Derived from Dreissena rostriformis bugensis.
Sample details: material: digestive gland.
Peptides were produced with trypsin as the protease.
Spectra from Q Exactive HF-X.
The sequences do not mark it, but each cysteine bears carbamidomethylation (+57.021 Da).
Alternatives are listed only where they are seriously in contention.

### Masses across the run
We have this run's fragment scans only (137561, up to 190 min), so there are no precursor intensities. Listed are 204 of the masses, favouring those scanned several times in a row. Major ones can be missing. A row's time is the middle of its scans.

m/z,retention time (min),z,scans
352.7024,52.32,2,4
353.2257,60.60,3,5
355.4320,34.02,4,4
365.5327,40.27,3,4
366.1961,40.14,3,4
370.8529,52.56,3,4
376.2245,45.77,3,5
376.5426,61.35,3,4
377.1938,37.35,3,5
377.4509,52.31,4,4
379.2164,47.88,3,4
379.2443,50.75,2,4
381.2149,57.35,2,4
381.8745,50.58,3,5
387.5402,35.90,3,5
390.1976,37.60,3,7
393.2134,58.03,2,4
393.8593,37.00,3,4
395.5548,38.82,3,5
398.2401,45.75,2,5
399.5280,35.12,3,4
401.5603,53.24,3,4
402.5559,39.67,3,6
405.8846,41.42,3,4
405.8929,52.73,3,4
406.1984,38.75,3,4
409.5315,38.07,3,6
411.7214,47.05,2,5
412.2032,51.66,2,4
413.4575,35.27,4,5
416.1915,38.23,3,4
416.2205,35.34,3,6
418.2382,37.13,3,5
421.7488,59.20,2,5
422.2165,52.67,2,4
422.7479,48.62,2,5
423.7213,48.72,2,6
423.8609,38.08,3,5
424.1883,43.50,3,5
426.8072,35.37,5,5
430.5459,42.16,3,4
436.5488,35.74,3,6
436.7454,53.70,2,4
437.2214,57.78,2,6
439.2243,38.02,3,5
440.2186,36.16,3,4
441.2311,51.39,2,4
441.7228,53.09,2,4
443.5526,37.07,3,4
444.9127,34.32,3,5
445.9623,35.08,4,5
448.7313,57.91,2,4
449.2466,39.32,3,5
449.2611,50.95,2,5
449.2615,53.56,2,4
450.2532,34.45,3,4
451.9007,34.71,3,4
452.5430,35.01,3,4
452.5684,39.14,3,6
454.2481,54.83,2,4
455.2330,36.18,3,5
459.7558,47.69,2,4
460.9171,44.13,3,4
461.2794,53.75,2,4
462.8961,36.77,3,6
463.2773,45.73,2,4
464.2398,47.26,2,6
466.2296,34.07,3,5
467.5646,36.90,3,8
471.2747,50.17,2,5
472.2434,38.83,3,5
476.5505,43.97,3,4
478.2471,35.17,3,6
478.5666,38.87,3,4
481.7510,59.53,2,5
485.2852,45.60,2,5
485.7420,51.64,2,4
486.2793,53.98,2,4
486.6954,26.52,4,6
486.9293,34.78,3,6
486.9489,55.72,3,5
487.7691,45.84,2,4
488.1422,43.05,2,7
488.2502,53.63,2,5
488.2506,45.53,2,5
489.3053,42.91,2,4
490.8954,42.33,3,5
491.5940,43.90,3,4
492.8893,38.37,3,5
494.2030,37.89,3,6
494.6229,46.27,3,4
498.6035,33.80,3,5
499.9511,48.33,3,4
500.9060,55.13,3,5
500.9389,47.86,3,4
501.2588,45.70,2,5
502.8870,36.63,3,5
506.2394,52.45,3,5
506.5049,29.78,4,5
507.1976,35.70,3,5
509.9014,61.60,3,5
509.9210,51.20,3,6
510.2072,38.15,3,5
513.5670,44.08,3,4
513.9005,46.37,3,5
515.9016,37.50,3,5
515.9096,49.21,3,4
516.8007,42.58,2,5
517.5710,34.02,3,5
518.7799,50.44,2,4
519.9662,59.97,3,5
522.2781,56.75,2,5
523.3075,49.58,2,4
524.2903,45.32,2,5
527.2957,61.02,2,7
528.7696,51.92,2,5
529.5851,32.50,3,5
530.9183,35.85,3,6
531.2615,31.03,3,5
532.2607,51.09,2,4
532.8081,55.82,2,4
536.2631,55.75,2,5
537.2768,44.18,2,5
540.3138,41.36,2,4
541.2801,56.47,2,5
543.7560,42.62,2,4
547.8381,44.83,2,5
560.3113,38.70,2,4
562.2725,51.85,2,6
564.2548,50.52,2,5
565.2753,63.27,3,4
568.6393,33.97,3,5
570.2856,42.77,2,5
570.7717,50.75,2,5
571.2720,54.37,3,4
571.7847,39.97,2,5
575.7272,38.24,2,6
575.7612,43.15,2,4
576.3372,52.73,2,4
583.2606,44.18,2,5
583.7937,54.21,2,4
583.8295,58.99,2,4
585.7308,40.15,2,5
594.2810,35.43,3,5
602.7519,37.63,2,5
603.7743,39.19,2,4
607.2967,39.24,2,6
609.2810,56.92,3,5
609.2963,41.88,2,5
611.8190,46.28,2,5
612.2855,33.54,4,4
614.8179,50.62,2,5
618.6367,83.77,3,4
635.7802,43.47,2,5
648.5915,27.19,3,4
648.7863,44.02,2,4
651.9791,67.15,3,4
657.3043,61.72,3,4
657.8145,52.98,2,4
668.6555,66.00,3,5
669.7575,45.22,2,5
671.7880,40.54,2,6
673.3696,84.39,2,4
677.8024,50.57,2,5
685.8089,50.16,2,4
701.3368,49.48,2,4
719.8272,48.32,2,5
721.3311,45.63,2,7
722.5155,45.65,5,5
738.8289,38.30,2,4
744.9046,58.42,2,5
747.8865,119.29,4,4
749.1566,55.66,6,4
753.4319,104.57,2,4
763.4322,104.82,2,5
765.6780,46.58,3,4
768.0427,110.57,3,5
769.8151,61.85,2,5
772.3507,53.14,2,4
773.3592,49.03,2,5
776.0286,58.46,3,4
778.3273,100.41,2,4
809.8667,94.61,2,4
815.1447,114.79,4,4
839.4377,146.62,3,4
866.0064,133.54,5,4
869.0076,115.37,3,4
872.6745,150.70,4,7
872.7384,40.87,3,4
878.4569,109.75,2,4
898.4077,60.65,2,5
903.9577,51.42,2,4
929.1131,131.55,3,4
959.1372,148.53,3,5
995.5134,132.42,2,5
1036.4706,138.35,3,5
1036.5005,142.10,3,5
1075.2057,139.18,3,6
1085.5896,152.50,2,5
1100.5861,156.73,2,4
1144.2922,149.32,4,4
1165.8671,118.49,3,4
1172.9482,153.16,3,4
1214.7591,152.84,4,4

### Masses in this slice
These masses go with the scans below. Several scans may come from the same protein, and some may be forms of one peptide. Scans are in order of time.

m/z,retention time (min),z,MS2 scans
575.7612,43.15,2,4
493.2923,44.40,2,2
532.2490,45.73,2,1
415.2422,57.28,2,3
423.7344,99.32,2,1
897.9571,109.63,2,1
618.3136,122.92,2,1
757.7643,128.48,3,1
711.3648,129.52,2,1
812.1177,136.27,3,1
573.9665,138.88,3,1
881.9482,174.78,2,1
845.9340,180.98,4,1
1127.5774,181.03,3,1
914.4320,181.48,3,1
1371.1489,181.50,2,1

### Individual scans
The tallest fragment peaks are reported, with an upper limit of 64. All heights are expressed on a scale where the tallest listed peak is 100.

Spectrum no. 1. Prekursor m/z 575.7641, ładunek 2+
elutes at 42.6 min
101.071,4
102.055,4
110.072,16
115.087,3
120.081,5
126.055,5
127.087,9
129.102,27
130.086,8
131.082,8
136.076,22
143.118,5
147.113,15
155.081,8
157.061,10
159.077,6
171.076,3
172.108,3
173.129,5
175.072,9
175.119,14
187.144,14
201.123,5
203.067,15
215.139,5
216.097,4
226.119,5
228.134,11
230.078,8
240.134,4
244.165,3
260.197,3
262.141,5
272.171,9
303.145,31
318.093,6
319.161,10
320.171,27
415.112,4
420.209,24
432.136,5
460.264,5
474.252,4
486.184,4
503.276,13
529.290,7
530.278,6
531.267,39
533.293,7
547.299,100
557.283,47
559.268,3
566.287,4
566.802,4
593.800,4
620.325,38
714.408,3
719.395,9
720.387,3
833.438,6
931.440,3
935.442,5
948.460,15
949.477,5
Possible identities:
#1 SDDNVSITGDK (confidence 99%)
From: Large ribosomal subunit protein P1 (DPMN_183119, A0A9D4DGM2, Dreissena polymorpha)
Assignments: y1 = 147.113, y2 = 262.141, y3 = 319.161, y4 = 420.209, y5 = 533.293, y6 = 620.325, y7 = 719.395, y8 = 833.438, y9 = 948.460, b2 = 203.067, b3 = 318.093, b4 = 432.136, y1-H2O = 129.102, y1-NH3 = 130.086, y9-NH3 = 931.440, b4-NH3 = 415.112, a2 = 175.072

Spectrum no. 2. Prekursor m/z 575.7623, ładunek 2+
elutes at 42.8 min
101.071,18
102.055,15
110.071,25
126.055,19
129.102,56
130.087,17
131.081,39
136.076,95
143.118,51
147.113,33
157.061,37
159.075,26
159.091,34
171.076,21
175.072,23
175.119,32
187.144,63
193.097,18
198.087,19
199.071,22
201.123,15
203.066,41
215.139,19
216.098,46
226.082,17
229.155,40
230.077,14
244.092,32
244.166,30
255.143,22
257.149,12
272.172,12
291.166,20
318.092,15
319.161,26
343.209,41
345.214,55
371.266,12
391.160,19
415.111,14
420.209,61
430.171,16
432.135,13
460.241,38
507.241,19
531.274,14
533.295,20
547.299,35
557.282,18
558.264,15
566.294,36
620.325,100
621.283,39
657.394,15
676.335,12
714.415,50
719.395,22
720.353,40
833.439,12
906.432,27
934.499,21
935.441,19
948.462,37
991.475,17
The same precursor as scan 1 and at about the same time. The peaks in common include that scan's y1, y3, y4, y5, y6, y7, y8 and y9.
Possible identities:
#1 SDDNVSITGDK (confidence 99%)
From: Large ribosomal subunit protein P1 (DPMN_183119, A0A9D4DGM2, Dreissena polymorpha)
Assignments: y1 = 147.113, y3 = 319.161, y4 = 420.209, y5 = 533.295, y6 = 620.325, y7 = 719.395, y8 = 833.439, y9 = 948.462, b2 = 203.066, b3 = 318.092, b4 = 432.135, y1-H2O = 129.102, y1-NH3 = 130.087, b4-NH3 = 415.111, a2 = 175.072

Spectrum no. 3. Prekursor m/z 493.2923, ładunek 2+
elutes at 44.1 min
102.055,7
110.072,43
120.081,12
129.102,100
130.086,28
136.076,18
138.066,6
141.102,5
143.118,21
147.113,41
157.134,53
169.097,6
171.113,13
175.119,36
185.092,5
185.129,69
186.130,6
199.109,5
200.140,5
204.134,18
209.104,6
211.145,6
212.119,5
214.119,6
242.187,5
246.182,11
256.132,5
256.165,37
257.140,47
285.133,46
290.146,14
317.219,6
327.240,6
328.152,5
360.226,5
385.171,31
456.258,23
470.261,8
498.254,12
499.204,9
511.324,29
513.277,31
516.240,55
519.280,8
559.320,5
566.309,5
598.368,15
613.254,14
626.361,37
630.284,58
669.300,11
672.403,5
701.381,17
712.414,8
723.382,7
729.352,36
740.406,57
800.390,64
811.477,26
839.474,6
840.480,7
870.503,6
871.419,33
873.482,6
Possible identities:
#1 RALDGINVK (confidence 98%)
From: Large ribosomal subunit protein P1 (DPMN_183119, A0A9D4DGM2, Dreissena polymorpha)
Assignments: y1 = 147.113, y2 = 246.182, y3 = 360.226, b4 = 456.258, b5 = 513.277, b5++ = 257.140, b6 = 626.361, b7 = 740.406, b8 = 839.474, y1-H2O = 129.102, y1-NH3 = 130.086, b7-NH3 = 723.382, a6 = 598.368, a7 = 712.414, a8 = 811.477

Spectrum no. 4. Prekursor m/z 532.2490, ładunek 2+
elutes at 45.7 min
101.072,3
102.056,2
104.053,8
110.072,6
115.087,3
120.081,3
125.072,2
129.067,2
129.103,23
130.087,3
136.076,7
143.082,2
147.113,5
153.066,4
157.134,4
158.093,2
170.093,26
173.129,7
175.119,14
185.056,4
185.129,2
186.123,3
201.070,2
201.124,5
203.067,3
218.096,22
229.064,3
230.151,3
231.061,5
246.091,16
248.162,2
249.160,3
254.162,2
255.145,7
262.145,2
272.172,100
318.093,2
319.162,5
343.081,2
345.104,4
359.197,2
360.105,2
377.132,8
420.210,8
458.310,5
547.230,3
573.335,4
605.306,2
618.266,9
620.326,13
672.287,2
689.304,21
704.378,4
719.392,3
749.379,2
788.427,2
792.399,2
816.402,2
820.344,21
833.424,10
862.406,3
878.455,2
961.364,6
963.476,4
Compared with scan 2, the neutral mass is about 87.03 Da lighter. Shared peaks include that scan's y1, y3, y4, y6 and y7. Shifted by that mass: that scan's b3 to 231.061 (b2 here), b4 to 345.104 (b3 here).
Possible identities:
#1 DDNVSITGDK (confidence 90%)
From: Large ribosomal subunit protein P1 (DPMN_183119, A0A9D4DGM2, Dreissena polymorpha)
Assignments: y1 = 147.113, y3 = 319.162, y4 = 420.210, y6 = 620.326, y7 = 719.392, b2 = 231.061, b3 = 345.104, y1-H2O = 129.103, y1-NH3 = 130.087, y8-NH3 = 816.402, a2 = 203.067

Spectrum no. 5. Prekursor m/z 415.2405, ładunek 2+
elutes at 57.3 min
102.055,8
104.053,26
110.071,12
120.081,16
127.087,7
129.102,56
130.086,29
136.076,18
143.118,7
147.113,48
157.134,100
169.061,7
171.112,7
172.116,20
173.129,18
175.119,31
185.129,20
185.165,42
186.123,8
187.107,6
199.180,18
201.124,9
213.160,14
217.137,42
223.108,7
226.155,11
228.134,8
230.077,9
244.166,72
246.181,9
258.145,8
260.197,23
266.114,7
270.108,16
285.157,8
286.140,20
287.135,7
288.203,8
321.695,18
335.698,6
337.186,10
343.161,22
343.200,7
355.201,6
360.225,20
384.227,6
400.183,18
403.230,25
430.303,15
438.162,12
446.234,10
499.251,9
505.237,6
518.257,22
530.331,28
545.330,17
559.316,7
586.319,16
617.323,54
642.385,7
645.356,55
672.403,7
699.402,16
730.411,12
Relative to scan 3, the neutral mass is about 156.10 Da lighter. Recurring here: that scan's y1, y2 and y3.
Possible identities:
#1 ALDGINVK (confidence 85%)
From: Large ribosomal subunit protein P1 (DPMN_183119, A0A9D4DGM2, Dreissena polymorpha)
Assignments: y1 = 147.113, y2 = 246.181, y3 = 360.225, y5 = 530.331, y6 = 645.356, b2 = 185.129, y1-H2O = 129.102, y1-NH3 = 130.086, y3-NH3 = 343.200, a2 = 157.134, GIN internal = 285.157, LDG internal = 286.140, GINV internal = 384.227, DGIN internal = 400.183

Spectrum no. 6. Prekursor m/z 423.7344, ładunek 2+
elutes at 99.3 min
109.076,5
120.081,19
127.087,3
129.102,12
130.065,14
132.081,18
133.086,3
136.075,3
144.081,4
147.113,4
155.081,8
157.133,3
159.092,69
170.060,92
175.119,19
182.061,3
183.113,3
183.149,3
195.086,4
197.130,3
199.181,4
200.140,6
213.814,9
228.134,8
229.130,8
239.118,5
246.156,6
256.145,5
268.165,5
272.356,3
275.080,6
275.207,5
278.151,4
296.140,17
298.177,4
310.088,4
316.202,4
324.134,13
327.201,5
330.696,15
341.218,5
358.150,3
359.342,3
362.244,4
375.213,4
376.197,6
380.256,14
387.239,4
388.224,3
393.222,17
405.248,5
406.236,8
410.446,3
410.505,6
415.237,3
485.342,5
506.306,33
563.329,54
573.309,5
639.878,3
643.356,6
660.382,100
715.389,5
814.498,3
Possible identities:
#1 WPGLFAR (confidence 99%)
From: Large ribosomal subunit protein P1 (DPMN_183119, A0A9D4DGM2, Dreissena polymorpha)
Assignments: y1 = 175.119, y2 = 246.156, y3 = 393.222, y4 = 506.306, y5 = 563.329, y6 = 660.382, y6++ = 330.696, y2-NH3 = 229.130, y3-H2O = 375.213, y3-NH3 = 376.197, y6-NH3 = 643.356, a2 = 256.145, PG-CO internal = 127.087, PG internal = 155.081, PGL internal = 268.165, F immonium = 120.081, W immonium = 159.092

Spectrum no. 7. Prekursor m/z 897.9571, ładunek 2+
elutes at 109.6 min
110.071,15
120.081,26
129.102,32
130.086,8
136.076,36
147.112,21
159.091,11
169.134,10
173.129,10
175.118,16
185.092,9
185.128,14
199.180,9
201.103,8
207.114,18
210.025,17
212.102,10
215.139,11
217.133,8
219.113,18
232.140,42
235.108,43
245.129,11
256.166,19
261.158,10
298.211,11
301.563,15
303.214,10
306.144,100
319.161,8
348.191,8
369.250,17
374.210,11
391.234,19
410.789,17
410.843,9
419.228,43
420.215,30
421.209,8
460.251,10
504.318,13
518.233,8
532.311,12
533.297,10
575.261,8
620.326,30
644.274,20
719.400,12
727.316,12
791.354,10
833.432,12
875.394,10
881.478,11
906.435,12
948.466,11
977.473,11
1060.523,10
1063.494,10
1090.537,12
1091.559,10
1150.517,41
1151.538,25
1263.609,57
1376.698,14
Against scan 1, the neutral mass is about 644.39 Da heavier. Recurring here: that scan's y1, y3, y4, y5, y6, y7, y8 and y9.
Possible identities:
#1 YAALILSDDNVSITGDK (confidence 99%)
From: Large ribosomal subunit protein P1 (DPMN_183119, A0A9D4DGM2, Dreissena polymorpha)
Assignments: y1 = 147.112, y3 = 319.161, y4 = 420.215, y5 = 533.297, y6 = 620.326, y7 = 719.400, y8 = 833.432, y9 = 948.466, y10 = 1063.494, y11 = 1150.517, y12 = 1263.609, y13 = 1376.698, b2 = 235.108, b3 = 306.144, b4 = 419.228, b5 = 532.311, y1-H2O = 129.102, y1-NH3 = 130.086, a2 = 207.114, a4 = 391.234, a5 = 504.318, AL internal = 185.128, IT internal = 215.139, AAL internal = 256.166, ALI internal = 298.211, AALI internal = 369.250, Y immonium = 136.076

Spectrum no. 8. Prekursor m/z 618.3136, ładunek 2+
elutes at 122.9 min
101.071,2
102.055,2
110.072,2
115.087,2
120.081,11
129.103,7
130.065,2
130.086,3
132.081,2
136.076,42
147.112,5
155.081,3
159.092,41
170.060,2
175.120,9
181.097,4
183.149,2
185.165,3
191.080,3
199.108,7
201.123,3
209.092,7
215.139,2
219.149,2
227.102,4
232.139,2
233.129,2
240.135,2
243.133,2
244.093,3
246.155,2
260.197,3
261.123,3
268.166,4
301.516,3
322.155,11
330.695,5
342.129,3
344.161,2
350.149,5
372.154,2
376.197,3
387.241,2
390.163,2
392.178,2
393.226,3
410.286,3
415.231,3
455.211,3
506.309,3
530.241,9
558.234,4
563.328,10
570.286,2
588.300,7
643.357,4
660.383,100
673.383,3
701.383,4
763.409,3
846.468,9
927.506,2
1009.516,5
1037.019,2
Compared with scan 6, this peptide measures about 389.16 Da heavier. Shared peaks include scan 6's y1, y2, y3, y4, y5, y6 and y6++.
Possible identities:
#1 EPYWPGLFAR (confidence 99%)
From: Large ribosomal subunit protein P1 (DPMN_183119, A0A9D4DGM2, Dreissena polymorpha)
Assignments: y1 = 175.120, y2 = 246.155, y3 = 393.226, y4 = 506.309, y5 = 563.328, y6 = 660.383, y6++ = 330.695, y7 = 846.468, y8 = 1009.516, b2 = 227.102, b3 = 390.163, y3-NH3 = 376.197, y6-NH3 = 643.357, b2-H2O = 209.092, b3-H2O = 372.154, b4-H2O = 558.234, a1 = 102.055, a2 = 199.108, PG internal = 155.081, PY-CO internal = 233.129, PY internal = 261.123, PGL internal = 268.166, YW-CO internal = 322.155, YW internal = 350.149, PGLF internal = 415.231, F immonium = 120.081, Y immonium = 136.076, W immonium = 159.092

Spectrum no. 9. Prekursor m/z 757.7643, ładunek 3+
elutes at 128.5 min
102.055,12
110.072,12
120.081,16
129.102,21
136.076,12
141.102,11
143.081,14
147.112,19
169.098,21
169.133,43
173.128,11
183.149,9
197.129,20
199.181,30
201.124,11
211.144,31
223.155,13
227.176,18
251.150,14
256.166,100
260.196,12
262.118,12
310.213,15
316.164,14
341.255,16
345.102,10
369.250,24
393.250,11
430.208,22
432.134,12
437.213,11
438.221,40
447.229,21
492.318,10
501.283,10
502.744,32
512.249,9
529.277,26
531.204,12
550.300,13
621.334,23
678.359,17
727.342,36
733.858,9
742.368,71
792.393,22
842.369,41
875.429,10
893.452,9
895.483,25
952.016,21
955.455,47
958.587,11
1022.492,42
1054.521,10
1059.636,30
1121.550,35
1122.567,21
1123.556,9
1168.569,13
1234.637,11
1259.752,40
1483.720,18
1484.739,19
Possible identities:
#1 AALILSDDNVSITGDKIATILK (confidence 90%)
From: Large ribosomal subunit protein P1 (DPMN_183119, A0A9D4DGM2, Dreissena polymorpha)
Assignments: y1 = 147.112, y2 = 260.196, y9 = 958.587, y10 = 1059.636, y12 = 1259.752, y17++ = 895.483, y18++ = 952.016, b2 = 143.081, b3 = 256.166, b4 = 369.250, y1-H2O = 129.102, a4 = 341.255, DDN internal = 345.102, SDDN internal = 432.134

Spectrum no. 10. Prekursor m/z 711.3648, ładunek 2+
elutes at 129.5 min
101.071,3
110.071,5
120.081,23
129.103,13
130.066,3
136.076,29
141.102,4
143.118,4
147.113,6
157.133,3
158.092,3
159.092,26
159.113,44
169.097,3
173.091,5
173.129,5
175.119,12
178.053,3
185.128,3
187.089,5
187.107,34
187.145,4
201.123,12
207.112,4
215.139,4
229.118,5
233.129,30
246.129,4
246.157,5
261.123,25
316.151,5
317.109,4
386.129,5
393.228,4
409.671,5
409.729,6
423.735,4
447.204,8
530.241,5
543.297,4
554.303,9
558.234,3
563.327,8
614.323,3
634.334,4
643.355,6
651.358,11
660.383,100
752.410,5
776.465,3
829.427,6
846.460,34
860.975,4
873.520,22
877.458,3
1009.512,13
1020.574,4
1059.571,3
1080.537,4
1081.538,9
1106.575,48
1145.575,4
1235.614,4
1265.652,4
Against scan 8, the neutral mass is about 186.10 Da heavier. Shared peaks include scan 8's y1, y2, y3, y5, y6, y7 and y8.
Possible identities:
#1 SVEPYWPGLFAR (confidence 99%)
From: Large ribosomal subunit protein P1 (DPMN_183119, A0A9D4DGM2, Dreissena polymorpha)
Assignments: y1 = 175.119, y2 = 246.157, y3 = 393.228, y5 = 563.327, y6 = 660.383, y7 = 846.460, y7++ = 423.735, y8 = 1009.512, y9 = 1106.575, y10 = 1235.614, b2 = 187.107, b3 = 316.151, y1-NH3 = 158.092, y6-NH3 = 643.355, y7-NH3 = 829.427, b2-H2O = 169.097, a2 = 159.113, VE-CO internal = 201.123, VE internal = 229.118, PY-CO internal = 233.129, PY internal = 261.123, PYW internal = 447.204, F immonium = 120.081, Y immonium = 136.076, W immonium = 159.092

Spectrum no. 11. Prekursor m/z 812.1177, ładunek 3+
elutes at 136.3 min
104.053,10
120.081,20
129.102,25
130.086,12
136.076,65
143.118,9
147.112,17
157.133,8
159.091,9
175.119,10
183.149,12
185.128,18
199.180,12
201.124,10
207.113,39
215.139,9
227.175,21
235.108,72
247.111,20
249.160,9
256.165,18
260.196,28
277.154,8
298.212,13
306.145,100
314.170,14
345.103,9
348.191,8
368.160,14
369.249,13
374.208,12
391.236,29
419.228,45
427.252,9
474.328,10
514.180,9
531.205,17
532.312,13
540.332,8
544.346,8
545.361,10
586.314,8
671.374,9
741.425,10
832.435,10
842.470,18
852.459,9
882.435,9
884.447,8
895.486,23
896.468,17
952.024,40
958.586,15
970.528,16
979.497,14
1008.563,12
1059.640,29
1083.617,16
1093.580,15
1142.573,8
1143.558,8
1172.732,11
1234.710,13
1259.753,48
Compared with scan 9, the neutral mass is about 163.06 Da heavier. Recurring here: that scan's y1, y2, y9, y10, y12, y17++ and y18++. Moved by the same mass: scan 9's b2 to 306.145 (b3 here), b3 to 419.228 (b4 here), b4 to 532.312 (b5 here).
Possible identities:
#1 YAALILSDDNVSITGDKIATILK (confidence 99%)
From: Large ribosomal subunit protein P1 (DPMN_183119, A0A9D4DGM2, Dreissena polymorpha)
Assignments: y1 = 147.112, y2 = 260.196, y4 = 474.328, y5 = 545.361, y9 = 958.586, y10 = 1059.640, y11 = 1172.732, y12 = 1259.753, y17++ = 895.486, y18++ = 952.024, y19++ = 1008.563, b2 = 235.108, b3 = 306.145, b4 = 419.228, b5 = 532.312, y1-H2O = 129.102, y1-NH3 = 130.086, a2 = 207.113, a4 = 391.236, AL-CO internal = 157.133, AL internal = 185.128, LI-CO internal = 199.180, LS internal = 201.124, IT internal = 215.139, LI internal = 227.175, AAL internal = 256.165, ALI internal = 298.212, DDN internal = 345.103, AALI internal = 369.249, Y immonium = 136.076

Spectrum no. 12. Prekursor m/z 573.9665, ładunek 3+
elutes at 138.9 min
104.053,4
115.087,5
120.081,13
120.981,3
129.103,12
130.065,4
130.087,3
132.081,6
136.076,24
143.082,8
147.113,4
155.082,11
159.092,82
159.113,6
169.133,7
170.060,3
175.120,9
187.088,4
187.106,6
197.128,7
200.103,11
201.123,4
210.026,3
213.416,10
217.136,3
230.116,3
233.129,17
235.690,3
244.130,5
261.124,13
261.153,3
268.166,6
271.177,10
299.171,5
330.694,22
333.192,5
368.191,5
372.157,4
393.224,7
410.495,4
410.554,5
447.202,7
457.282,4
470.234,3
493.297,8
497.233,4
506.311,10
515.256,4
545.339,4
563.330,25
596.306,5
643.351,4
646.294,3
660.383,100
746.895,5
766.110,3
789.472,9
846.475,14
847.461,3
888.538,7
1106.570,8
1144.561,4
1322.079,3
Relative to scan 10, this peptide measures about 298.16 Da heavier. The peaks in common include scan 10's y1, y3, y5, y6, y7 and y9.
Possible identities:
#1 AAGVSVEPYWPGLFAR (confidence 99%)
From: Large ribosomal subunit protein P1 (DPMN_183119, A0A9D4DGM2, Dreissena polymorpha)
Assignments: y1 = 175.120, y3 = 393.224, y4 = 506.311, y5 = 563.330, y6 = 660.383, y6++ = 330.694, y7 = 846.475, y9 = 1106.570, b2 = 143.082, b3 = 200.103, b4 = 299.171, y6-NH3 = 643.351, b5-H2O = 368.191, b7-H2O = 596.306, a2 = 115.087, a4 = 271.177, PG internal = 155.082, VS-CO internal = 159.113, VS internal = 187.106, PY-CO internal = 233.129, GVS internal = 244.130, PY internal = 261.124, PGL internal = 268.166, PYW internal = 447.202, F immonium = 120.081, Y immonium = 136.076, W immonium = 159.092

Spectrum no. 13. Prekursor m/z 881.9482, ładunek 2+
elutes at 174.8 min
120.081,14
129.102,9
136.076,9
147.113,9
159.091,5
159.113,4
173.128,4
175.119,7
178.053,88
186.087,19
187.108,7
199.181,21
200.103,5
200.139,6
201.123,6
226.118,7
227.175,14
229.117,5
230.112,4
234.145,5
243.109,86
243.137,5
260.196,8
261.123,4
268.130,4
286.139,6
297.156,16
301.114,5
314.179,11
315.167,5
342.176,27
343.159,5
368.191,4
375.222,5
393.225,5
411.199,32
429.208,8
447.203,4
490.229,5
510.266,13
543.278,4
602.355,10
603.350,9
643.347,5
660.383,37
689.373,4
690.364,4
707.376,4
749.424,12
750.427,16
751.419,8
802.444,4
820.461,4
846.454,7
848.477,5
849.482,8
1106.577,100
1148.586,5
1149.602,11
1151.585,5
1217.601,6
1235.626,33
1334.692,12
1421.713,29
Compared with scan 12, this peptide measures about 43.00 Da heavier. Shared peaks include that scan's y1, y3, y6 and y9. Moved by the same mass: scan 12's b2 to 186.087, b3 to 243.109, b4 to 342.176.
Possible identities:
#1 (carb)-AAGVSVEPYWPGLFAR (confidence 85%)
From: Large ribosomal subunit protein P1 (DPMN_183119, A0A9D4DGM2, Dreissena polymorpha)
Assignments: y1 = 175.119, y3 = 393.225, y6 = 660.383, y7 = 846.454, y9 = 1106.577, y10 = 1235.626, y11 = 1334.692, y12 = 1421.713, b2 = 186.087, b3 = 243.109, b4 = 342.176, b5 = 429.208, y10-H2O = 1217.601, b5-H2O = 411.199, b6-H2O = 510.266, VS-CO internal = 159.113, VS internal = 187.108, VE-CO internal = 201.123, VE internal = 229.117, PY internal = 261.123, AGVS internal = 315.167, PYW internal = 447.203, F immonium = 120.081, Y immonium = 136.076, W immonium = 159.091

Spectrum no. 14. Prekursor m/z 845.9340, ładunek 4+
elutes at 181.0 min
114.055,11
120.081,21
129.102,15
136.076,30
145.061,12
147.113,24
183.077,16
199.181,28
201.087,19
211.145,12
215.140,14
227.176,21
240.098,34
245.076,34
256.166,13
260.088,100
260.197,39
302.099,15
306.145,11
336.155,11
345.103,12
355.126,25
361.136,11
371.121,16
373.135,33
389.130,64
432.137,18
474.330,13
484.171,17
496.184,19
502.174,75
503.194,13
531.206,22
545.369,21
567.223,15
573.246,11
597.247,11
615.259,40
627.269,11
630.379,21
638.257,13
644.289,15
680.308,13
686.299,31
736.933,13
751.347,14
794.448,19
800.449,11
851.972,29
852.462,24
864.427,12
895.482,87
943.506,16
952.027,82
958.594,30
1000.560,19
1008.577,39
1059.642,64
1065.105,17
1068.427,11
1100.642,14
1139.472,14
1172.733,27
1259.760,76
Against scan 11, the neutral mass is about 946.38 Da heavier. Shared peaks include scan 11's y5, y9, y10, y11, y12, y17++, y18++ and y19++.
Possible identities:
#1 (ac)-ASGDELACTYAALILSDDNVSITGDKIATILK (confidence 99%)
From: Large ribosomal subunit protein P1 (DPMN_183119, A0A9D4DGM2, Dreissena polymorpha)
Assignments: y1 = 147.113, y2 = 260.197, y4 = 474.330, y5 = 545.369, y9 = 958.594, y10 = 1059.642, y11 = 1172.733, y12 = 1259.760, y12++ = 630.379, y14++ = 736.933, y15++ = 794.448, y16++ = 851.972, y17++ = 895.482, y18++ = 952.027, y19++ = 1008.577, y20++ = 1065.105, y21++ = 1100.642, b1 = 114.055, b2 = 201.087, b4 = 373.135, b5 = 502.174, b6 = 615.259, b7 = 686.299, y1-H2O = 129.102, y18-NH3++ = 943.506, b2-H2O = 183.077, b3-H2O = 240.098, b4-H2O = 355.126, b5-H2O = 484.171, b6-H2O = 597.247, SG internal = 145.061, LI-CO internal = 199.181, IT internal = 215.140, LI internal = 227.176, DE internal = 245.076, AAL internal = 256.166, SGD internal = 260.088, GDE internal = 302.099, YAA internal = 306.145, TYA internal = 336.155, DDN internal = 345.103, SGDE internal = 389.130, SDDN internal = 432.137, ACTY internal = 496.184, Y immonium = 136.076

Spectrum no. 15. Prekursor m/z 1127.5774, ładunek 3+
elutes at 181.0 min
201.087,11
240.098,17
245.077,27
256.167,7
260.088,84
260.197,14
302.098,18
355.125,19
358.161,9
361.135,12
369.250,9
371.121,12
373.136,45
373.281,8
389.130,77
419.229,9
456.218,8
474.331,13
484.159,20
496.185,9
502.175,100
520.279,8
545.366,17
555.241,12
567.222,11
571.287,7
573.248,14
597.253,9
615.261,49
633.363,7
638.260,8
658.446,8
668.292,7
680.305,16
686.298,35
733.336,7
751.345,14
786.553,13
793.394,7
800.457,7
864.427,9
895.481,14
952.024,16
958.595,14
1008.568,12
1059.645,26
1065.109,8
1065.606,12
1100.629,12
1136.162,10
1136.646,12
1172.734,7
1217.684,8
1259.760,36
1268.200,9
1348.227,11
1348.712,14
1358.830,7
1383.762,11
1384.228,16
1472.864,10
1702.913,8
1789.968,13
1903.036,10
The same neutral mass as scan 14, at another charge and at about the same time. Recurring here: scan 14's y10, y11, y12, y17++, y18++, y19++, y20++ and y21++.
Possible identities:
#1 (ac)-ASGDELACTYAALILSDDNVSITGDKIATILK (confidence 99%)
From: Large ribosomal subunit protein P1 (DPMN_183119, A0A9D4DGM2, Dreissena polymorpha)
Assignments: y2 = 260.197, y3 = 373.281, y4 = 474.331, y5 = 545.366, y6 = 658.446, y7 = 786.553, y9 = 958.595, y10 = 1059.645, y11 = 1172.734, y12 = 1259.760, y13 = 1358.830, y14 = 1472.864, y16 = 1702.913, y17 = 1789.968, y17++ = 895.481, y18 = 1903.036, y18++ = 952.024, y19++ = 1008.568, y20++ = 1065.109, y21++ = 1100.629, y22++ = 1136.162, y23++ = 1217.684, y24++ = 1268.200, y25++ = 1348.227, b2 = 201.087, b4 = 373.136, b5 = 502.175, b6 = 615.261, b7 = 686.298, b3-H2O = 240.098, b4-H2O = 355.125, b6-H2O = 597.253, b7-H2O = 668.292, DE internal = 245.077, AAL internal = 256.167, SGD internal = 260.088, GDE internal = 302.098, DEL internal = 358.161, AALI internal = 369.250, SGDE internal = 389.130, YAAL internal = 419.229, ACTY internal = 496.185, y20++ M+1 = 1065.606

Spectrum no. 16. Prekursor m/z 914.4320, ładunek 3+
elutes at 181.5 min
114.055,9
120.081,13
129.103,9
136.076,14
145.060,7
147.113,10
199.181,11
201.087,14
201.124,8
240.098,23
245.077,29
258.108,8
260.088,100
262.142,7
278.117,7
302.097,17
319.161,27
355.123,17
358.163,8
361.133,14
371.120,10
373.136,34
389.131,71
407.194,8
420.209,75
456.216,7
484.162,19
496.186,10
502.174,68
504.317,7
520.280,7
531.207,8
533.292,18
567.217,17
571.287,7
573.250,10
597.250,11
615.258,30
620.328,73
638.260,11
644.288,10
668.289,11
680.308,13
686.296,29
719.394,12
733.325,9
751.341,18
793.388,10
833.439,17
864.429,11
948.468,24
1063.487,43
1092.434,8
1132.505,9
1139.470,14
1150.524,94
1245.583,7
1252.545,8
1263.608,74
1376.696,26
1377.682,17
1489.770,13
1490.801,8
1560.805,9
Compared with scan 14, this peptide measures about 639.43 Da lighter. Recurring here: that scan's b1, b2, b4, b5, b6, b7 and y1. Shifted by that mass: scan 14's y9 to 319.161 (y3 here), y10 to 420.209 (y4 here), y11 to 533.292 (y5 here), y12 to 620.328 (y6 here).
Possible identities:
#1 (ac)-ASGDELACTYAALILSDDNVSITGDK (confidence 99%)
From: Large ribosomal subunit protein P1 (DPMN_183119, A0A9D4DGM2, Dreissena polymorpha)
Assignments: y1 = 147.113, y2 = 262.142, y3 = 319.161, y4 = 420.209, y5 = 533.292, y6 = 620.328, y7 = 719.394, y8 = 833.439, y9 = 948.468, y10 = 1063.487, y11 = 1150.524, y12 = 1263.608, y13 = 1376.696, y14 = 1489.770, y15 = 1560.805, b1 = 114.055, b2 = 201.087, b3 = 258.108, b4 = 373.136, b5 = 502.174, b6 = 615.258, b7 = 686.296, y1-H2O = 129.103, y11-H2O = 1132.505, y12-H2O = 1245.583, b3-H2O = 240.098, b4-H2O = 355.123, b5-H2O = 484.162, b6-H2O = 597.250, b7-H2O = 668.289, b10-H2O = 1092.434, SG internal = 145.060, LS internal = 201.124, DE internal = 245.077, SGD internal = 260.088, GDE internal = 302.097, DEL internal = 358.163, SGDE internal = 389.131, TYAA internal = 407.194, ACTY internal = 496.186, Y immonium = 136.076

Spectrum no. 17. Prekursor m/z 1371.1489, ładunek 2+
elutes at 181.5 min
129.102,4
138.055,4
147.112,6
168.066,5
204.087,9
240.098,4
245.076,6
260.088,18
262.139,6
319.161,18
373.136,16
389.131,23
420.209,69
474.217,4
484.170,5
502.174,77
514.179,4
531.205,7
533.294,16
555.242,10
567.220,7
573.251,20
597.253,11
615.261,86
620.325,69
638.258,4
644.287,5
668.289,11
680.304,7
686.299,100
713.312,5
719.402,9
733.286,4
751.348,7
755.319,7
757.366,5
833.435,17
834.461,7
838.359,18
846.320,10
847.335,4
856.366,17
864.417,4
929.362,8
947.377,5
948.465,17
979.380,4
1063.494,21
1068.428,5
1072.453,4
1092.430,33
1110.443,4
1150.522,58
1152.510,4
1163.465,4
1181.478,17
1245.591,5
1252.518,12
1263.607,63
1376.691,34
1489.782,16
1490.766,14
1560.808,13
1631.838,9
Same neutral mass as scan 16, in a different charge state and at about the same time. Shared peaks include that scan's y8, y9, y10, y11, y12, y13, y14 and y15.
Possible identities:
#1 (ac)-ASGDELACTYAALILSDDNVSITGDK (confidence 99%)
From: Large ribosomal subunit protein P1 (DPMN_183119, A0A9D4DGM2, Dreissena polymorpha)
Assignments: y1 = 147.112, y2 = 262.139, y3 = 319.161, y4 = 420.209, y5 = 533.294, y6 = 620.325, y8 = 833.435, y9 = 948.465, y10 = 1063.494, y11 = 1150.522, y12 = 1263.607, y13 = 1376.691, y14 = 1489.782, y15 = 1560.808, y16 = 1631.838, b4 = 373.136, b5 = 502.174, b6 = 615.261, b7 = 686.299, b9 = 947.377, b10 = 1110.443, b11 = 1181.478, b12 = 1252.518, y1-H2O = 129.102, y12-H2O = 1245.591, b3-H2O = 240.098, b5-H2O = 484.170, b6-H2O = 597.253, b7-H2O = 668.289, b9-H2O = 929.362, b10-H2O = 1092.430, b11-H2O = 1163.465, DE internal = 245.076, SGD internal = 260.088, SGDE internal = 389.131

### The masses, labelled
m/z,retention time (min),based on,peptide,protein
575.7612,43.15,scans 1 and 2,SDDNVSITGDK,Large ribosomal subunit protein P1 (A0A9D4DGM2)
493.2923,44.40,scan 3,RALDGINVK,Large ribosomal subunit protein P1 (A0A9D4DGM2)
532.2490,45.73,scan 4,DDNVSITGDK,Large ribosomal subunit protein P1 (A0A9D4DGM2)
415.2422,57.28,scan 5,ALDGINVK,Large ribosomal subunit protein P1 (A0A9D4DGM2)
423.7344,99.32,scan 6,WPGLFAR,Large ribosomal subunit protein P1 (A0A9D4DGM2)
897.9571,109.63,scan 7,YAALILSDDNVSITGDK,Large ribosomal subunit protein P1 (A0A9D4DGM2)
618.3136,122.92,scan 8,EPYWPGLFAR,Large ribosomal subunit protein P1 (A0A9D4DGM2)
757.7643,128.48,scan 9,AALILSDDNVSITGDKIATILK,Large ribosomal subunit protein P1 (A0A9D4DGM2)
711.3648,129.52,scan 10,SVEPYWPGLFAR,Large ribosomal subunit protein P1 (A0A9D4DGM2)
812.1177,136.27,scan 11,YAALILSDDNVSITGDKIATILK,Large ribosomal subunit protein P1 (A0A9D4DGM2)
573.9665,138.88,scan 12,AAGVSVEPYWPGLFAR,Large ribosomal subunit protein P1 (A0A9D4DGM2)
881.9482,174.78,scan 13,(carb)-AAGVSVEPYWPGLFAR,Large ribosomal subunit protein P1 (A0A9D4DGM2)
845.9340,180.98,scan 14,(ac)-ASGDELACTYAALILSDDNVSITGDKIATILK,Large ribosomal subunit protein P1 (A0A9D4DGM2)
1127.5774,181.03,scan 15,(ac)-ASGDELACTYAALILSDDNVSITGDKIATILK,Large ribosomal subunit protein P1 (A0A9D4DGM2)
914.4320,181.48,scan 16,(ac)-ASGDELACTYAALILSDDNVSITGDK,Large ribosomal subunit protein P1 (A0A9D4DGM2)
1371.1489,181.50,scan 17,(ac)-ASGDELACTYAALILSDDNVSITGDK,Large ribosomal subunit protein P1 (A0A9D4DGM2)

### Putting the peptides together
- Scans 1, 2, 3, 4, 5, 6, 7, 8, 9, 10, 11, 12, 13, 14, 15, 16 and 17: 13 peptides of Large ribosomal subunit protein P1 (DPMN_183119, A0A9D4DGM2, Dreissena polymorpha). These scans cover residues 2-57 of its 116 residues.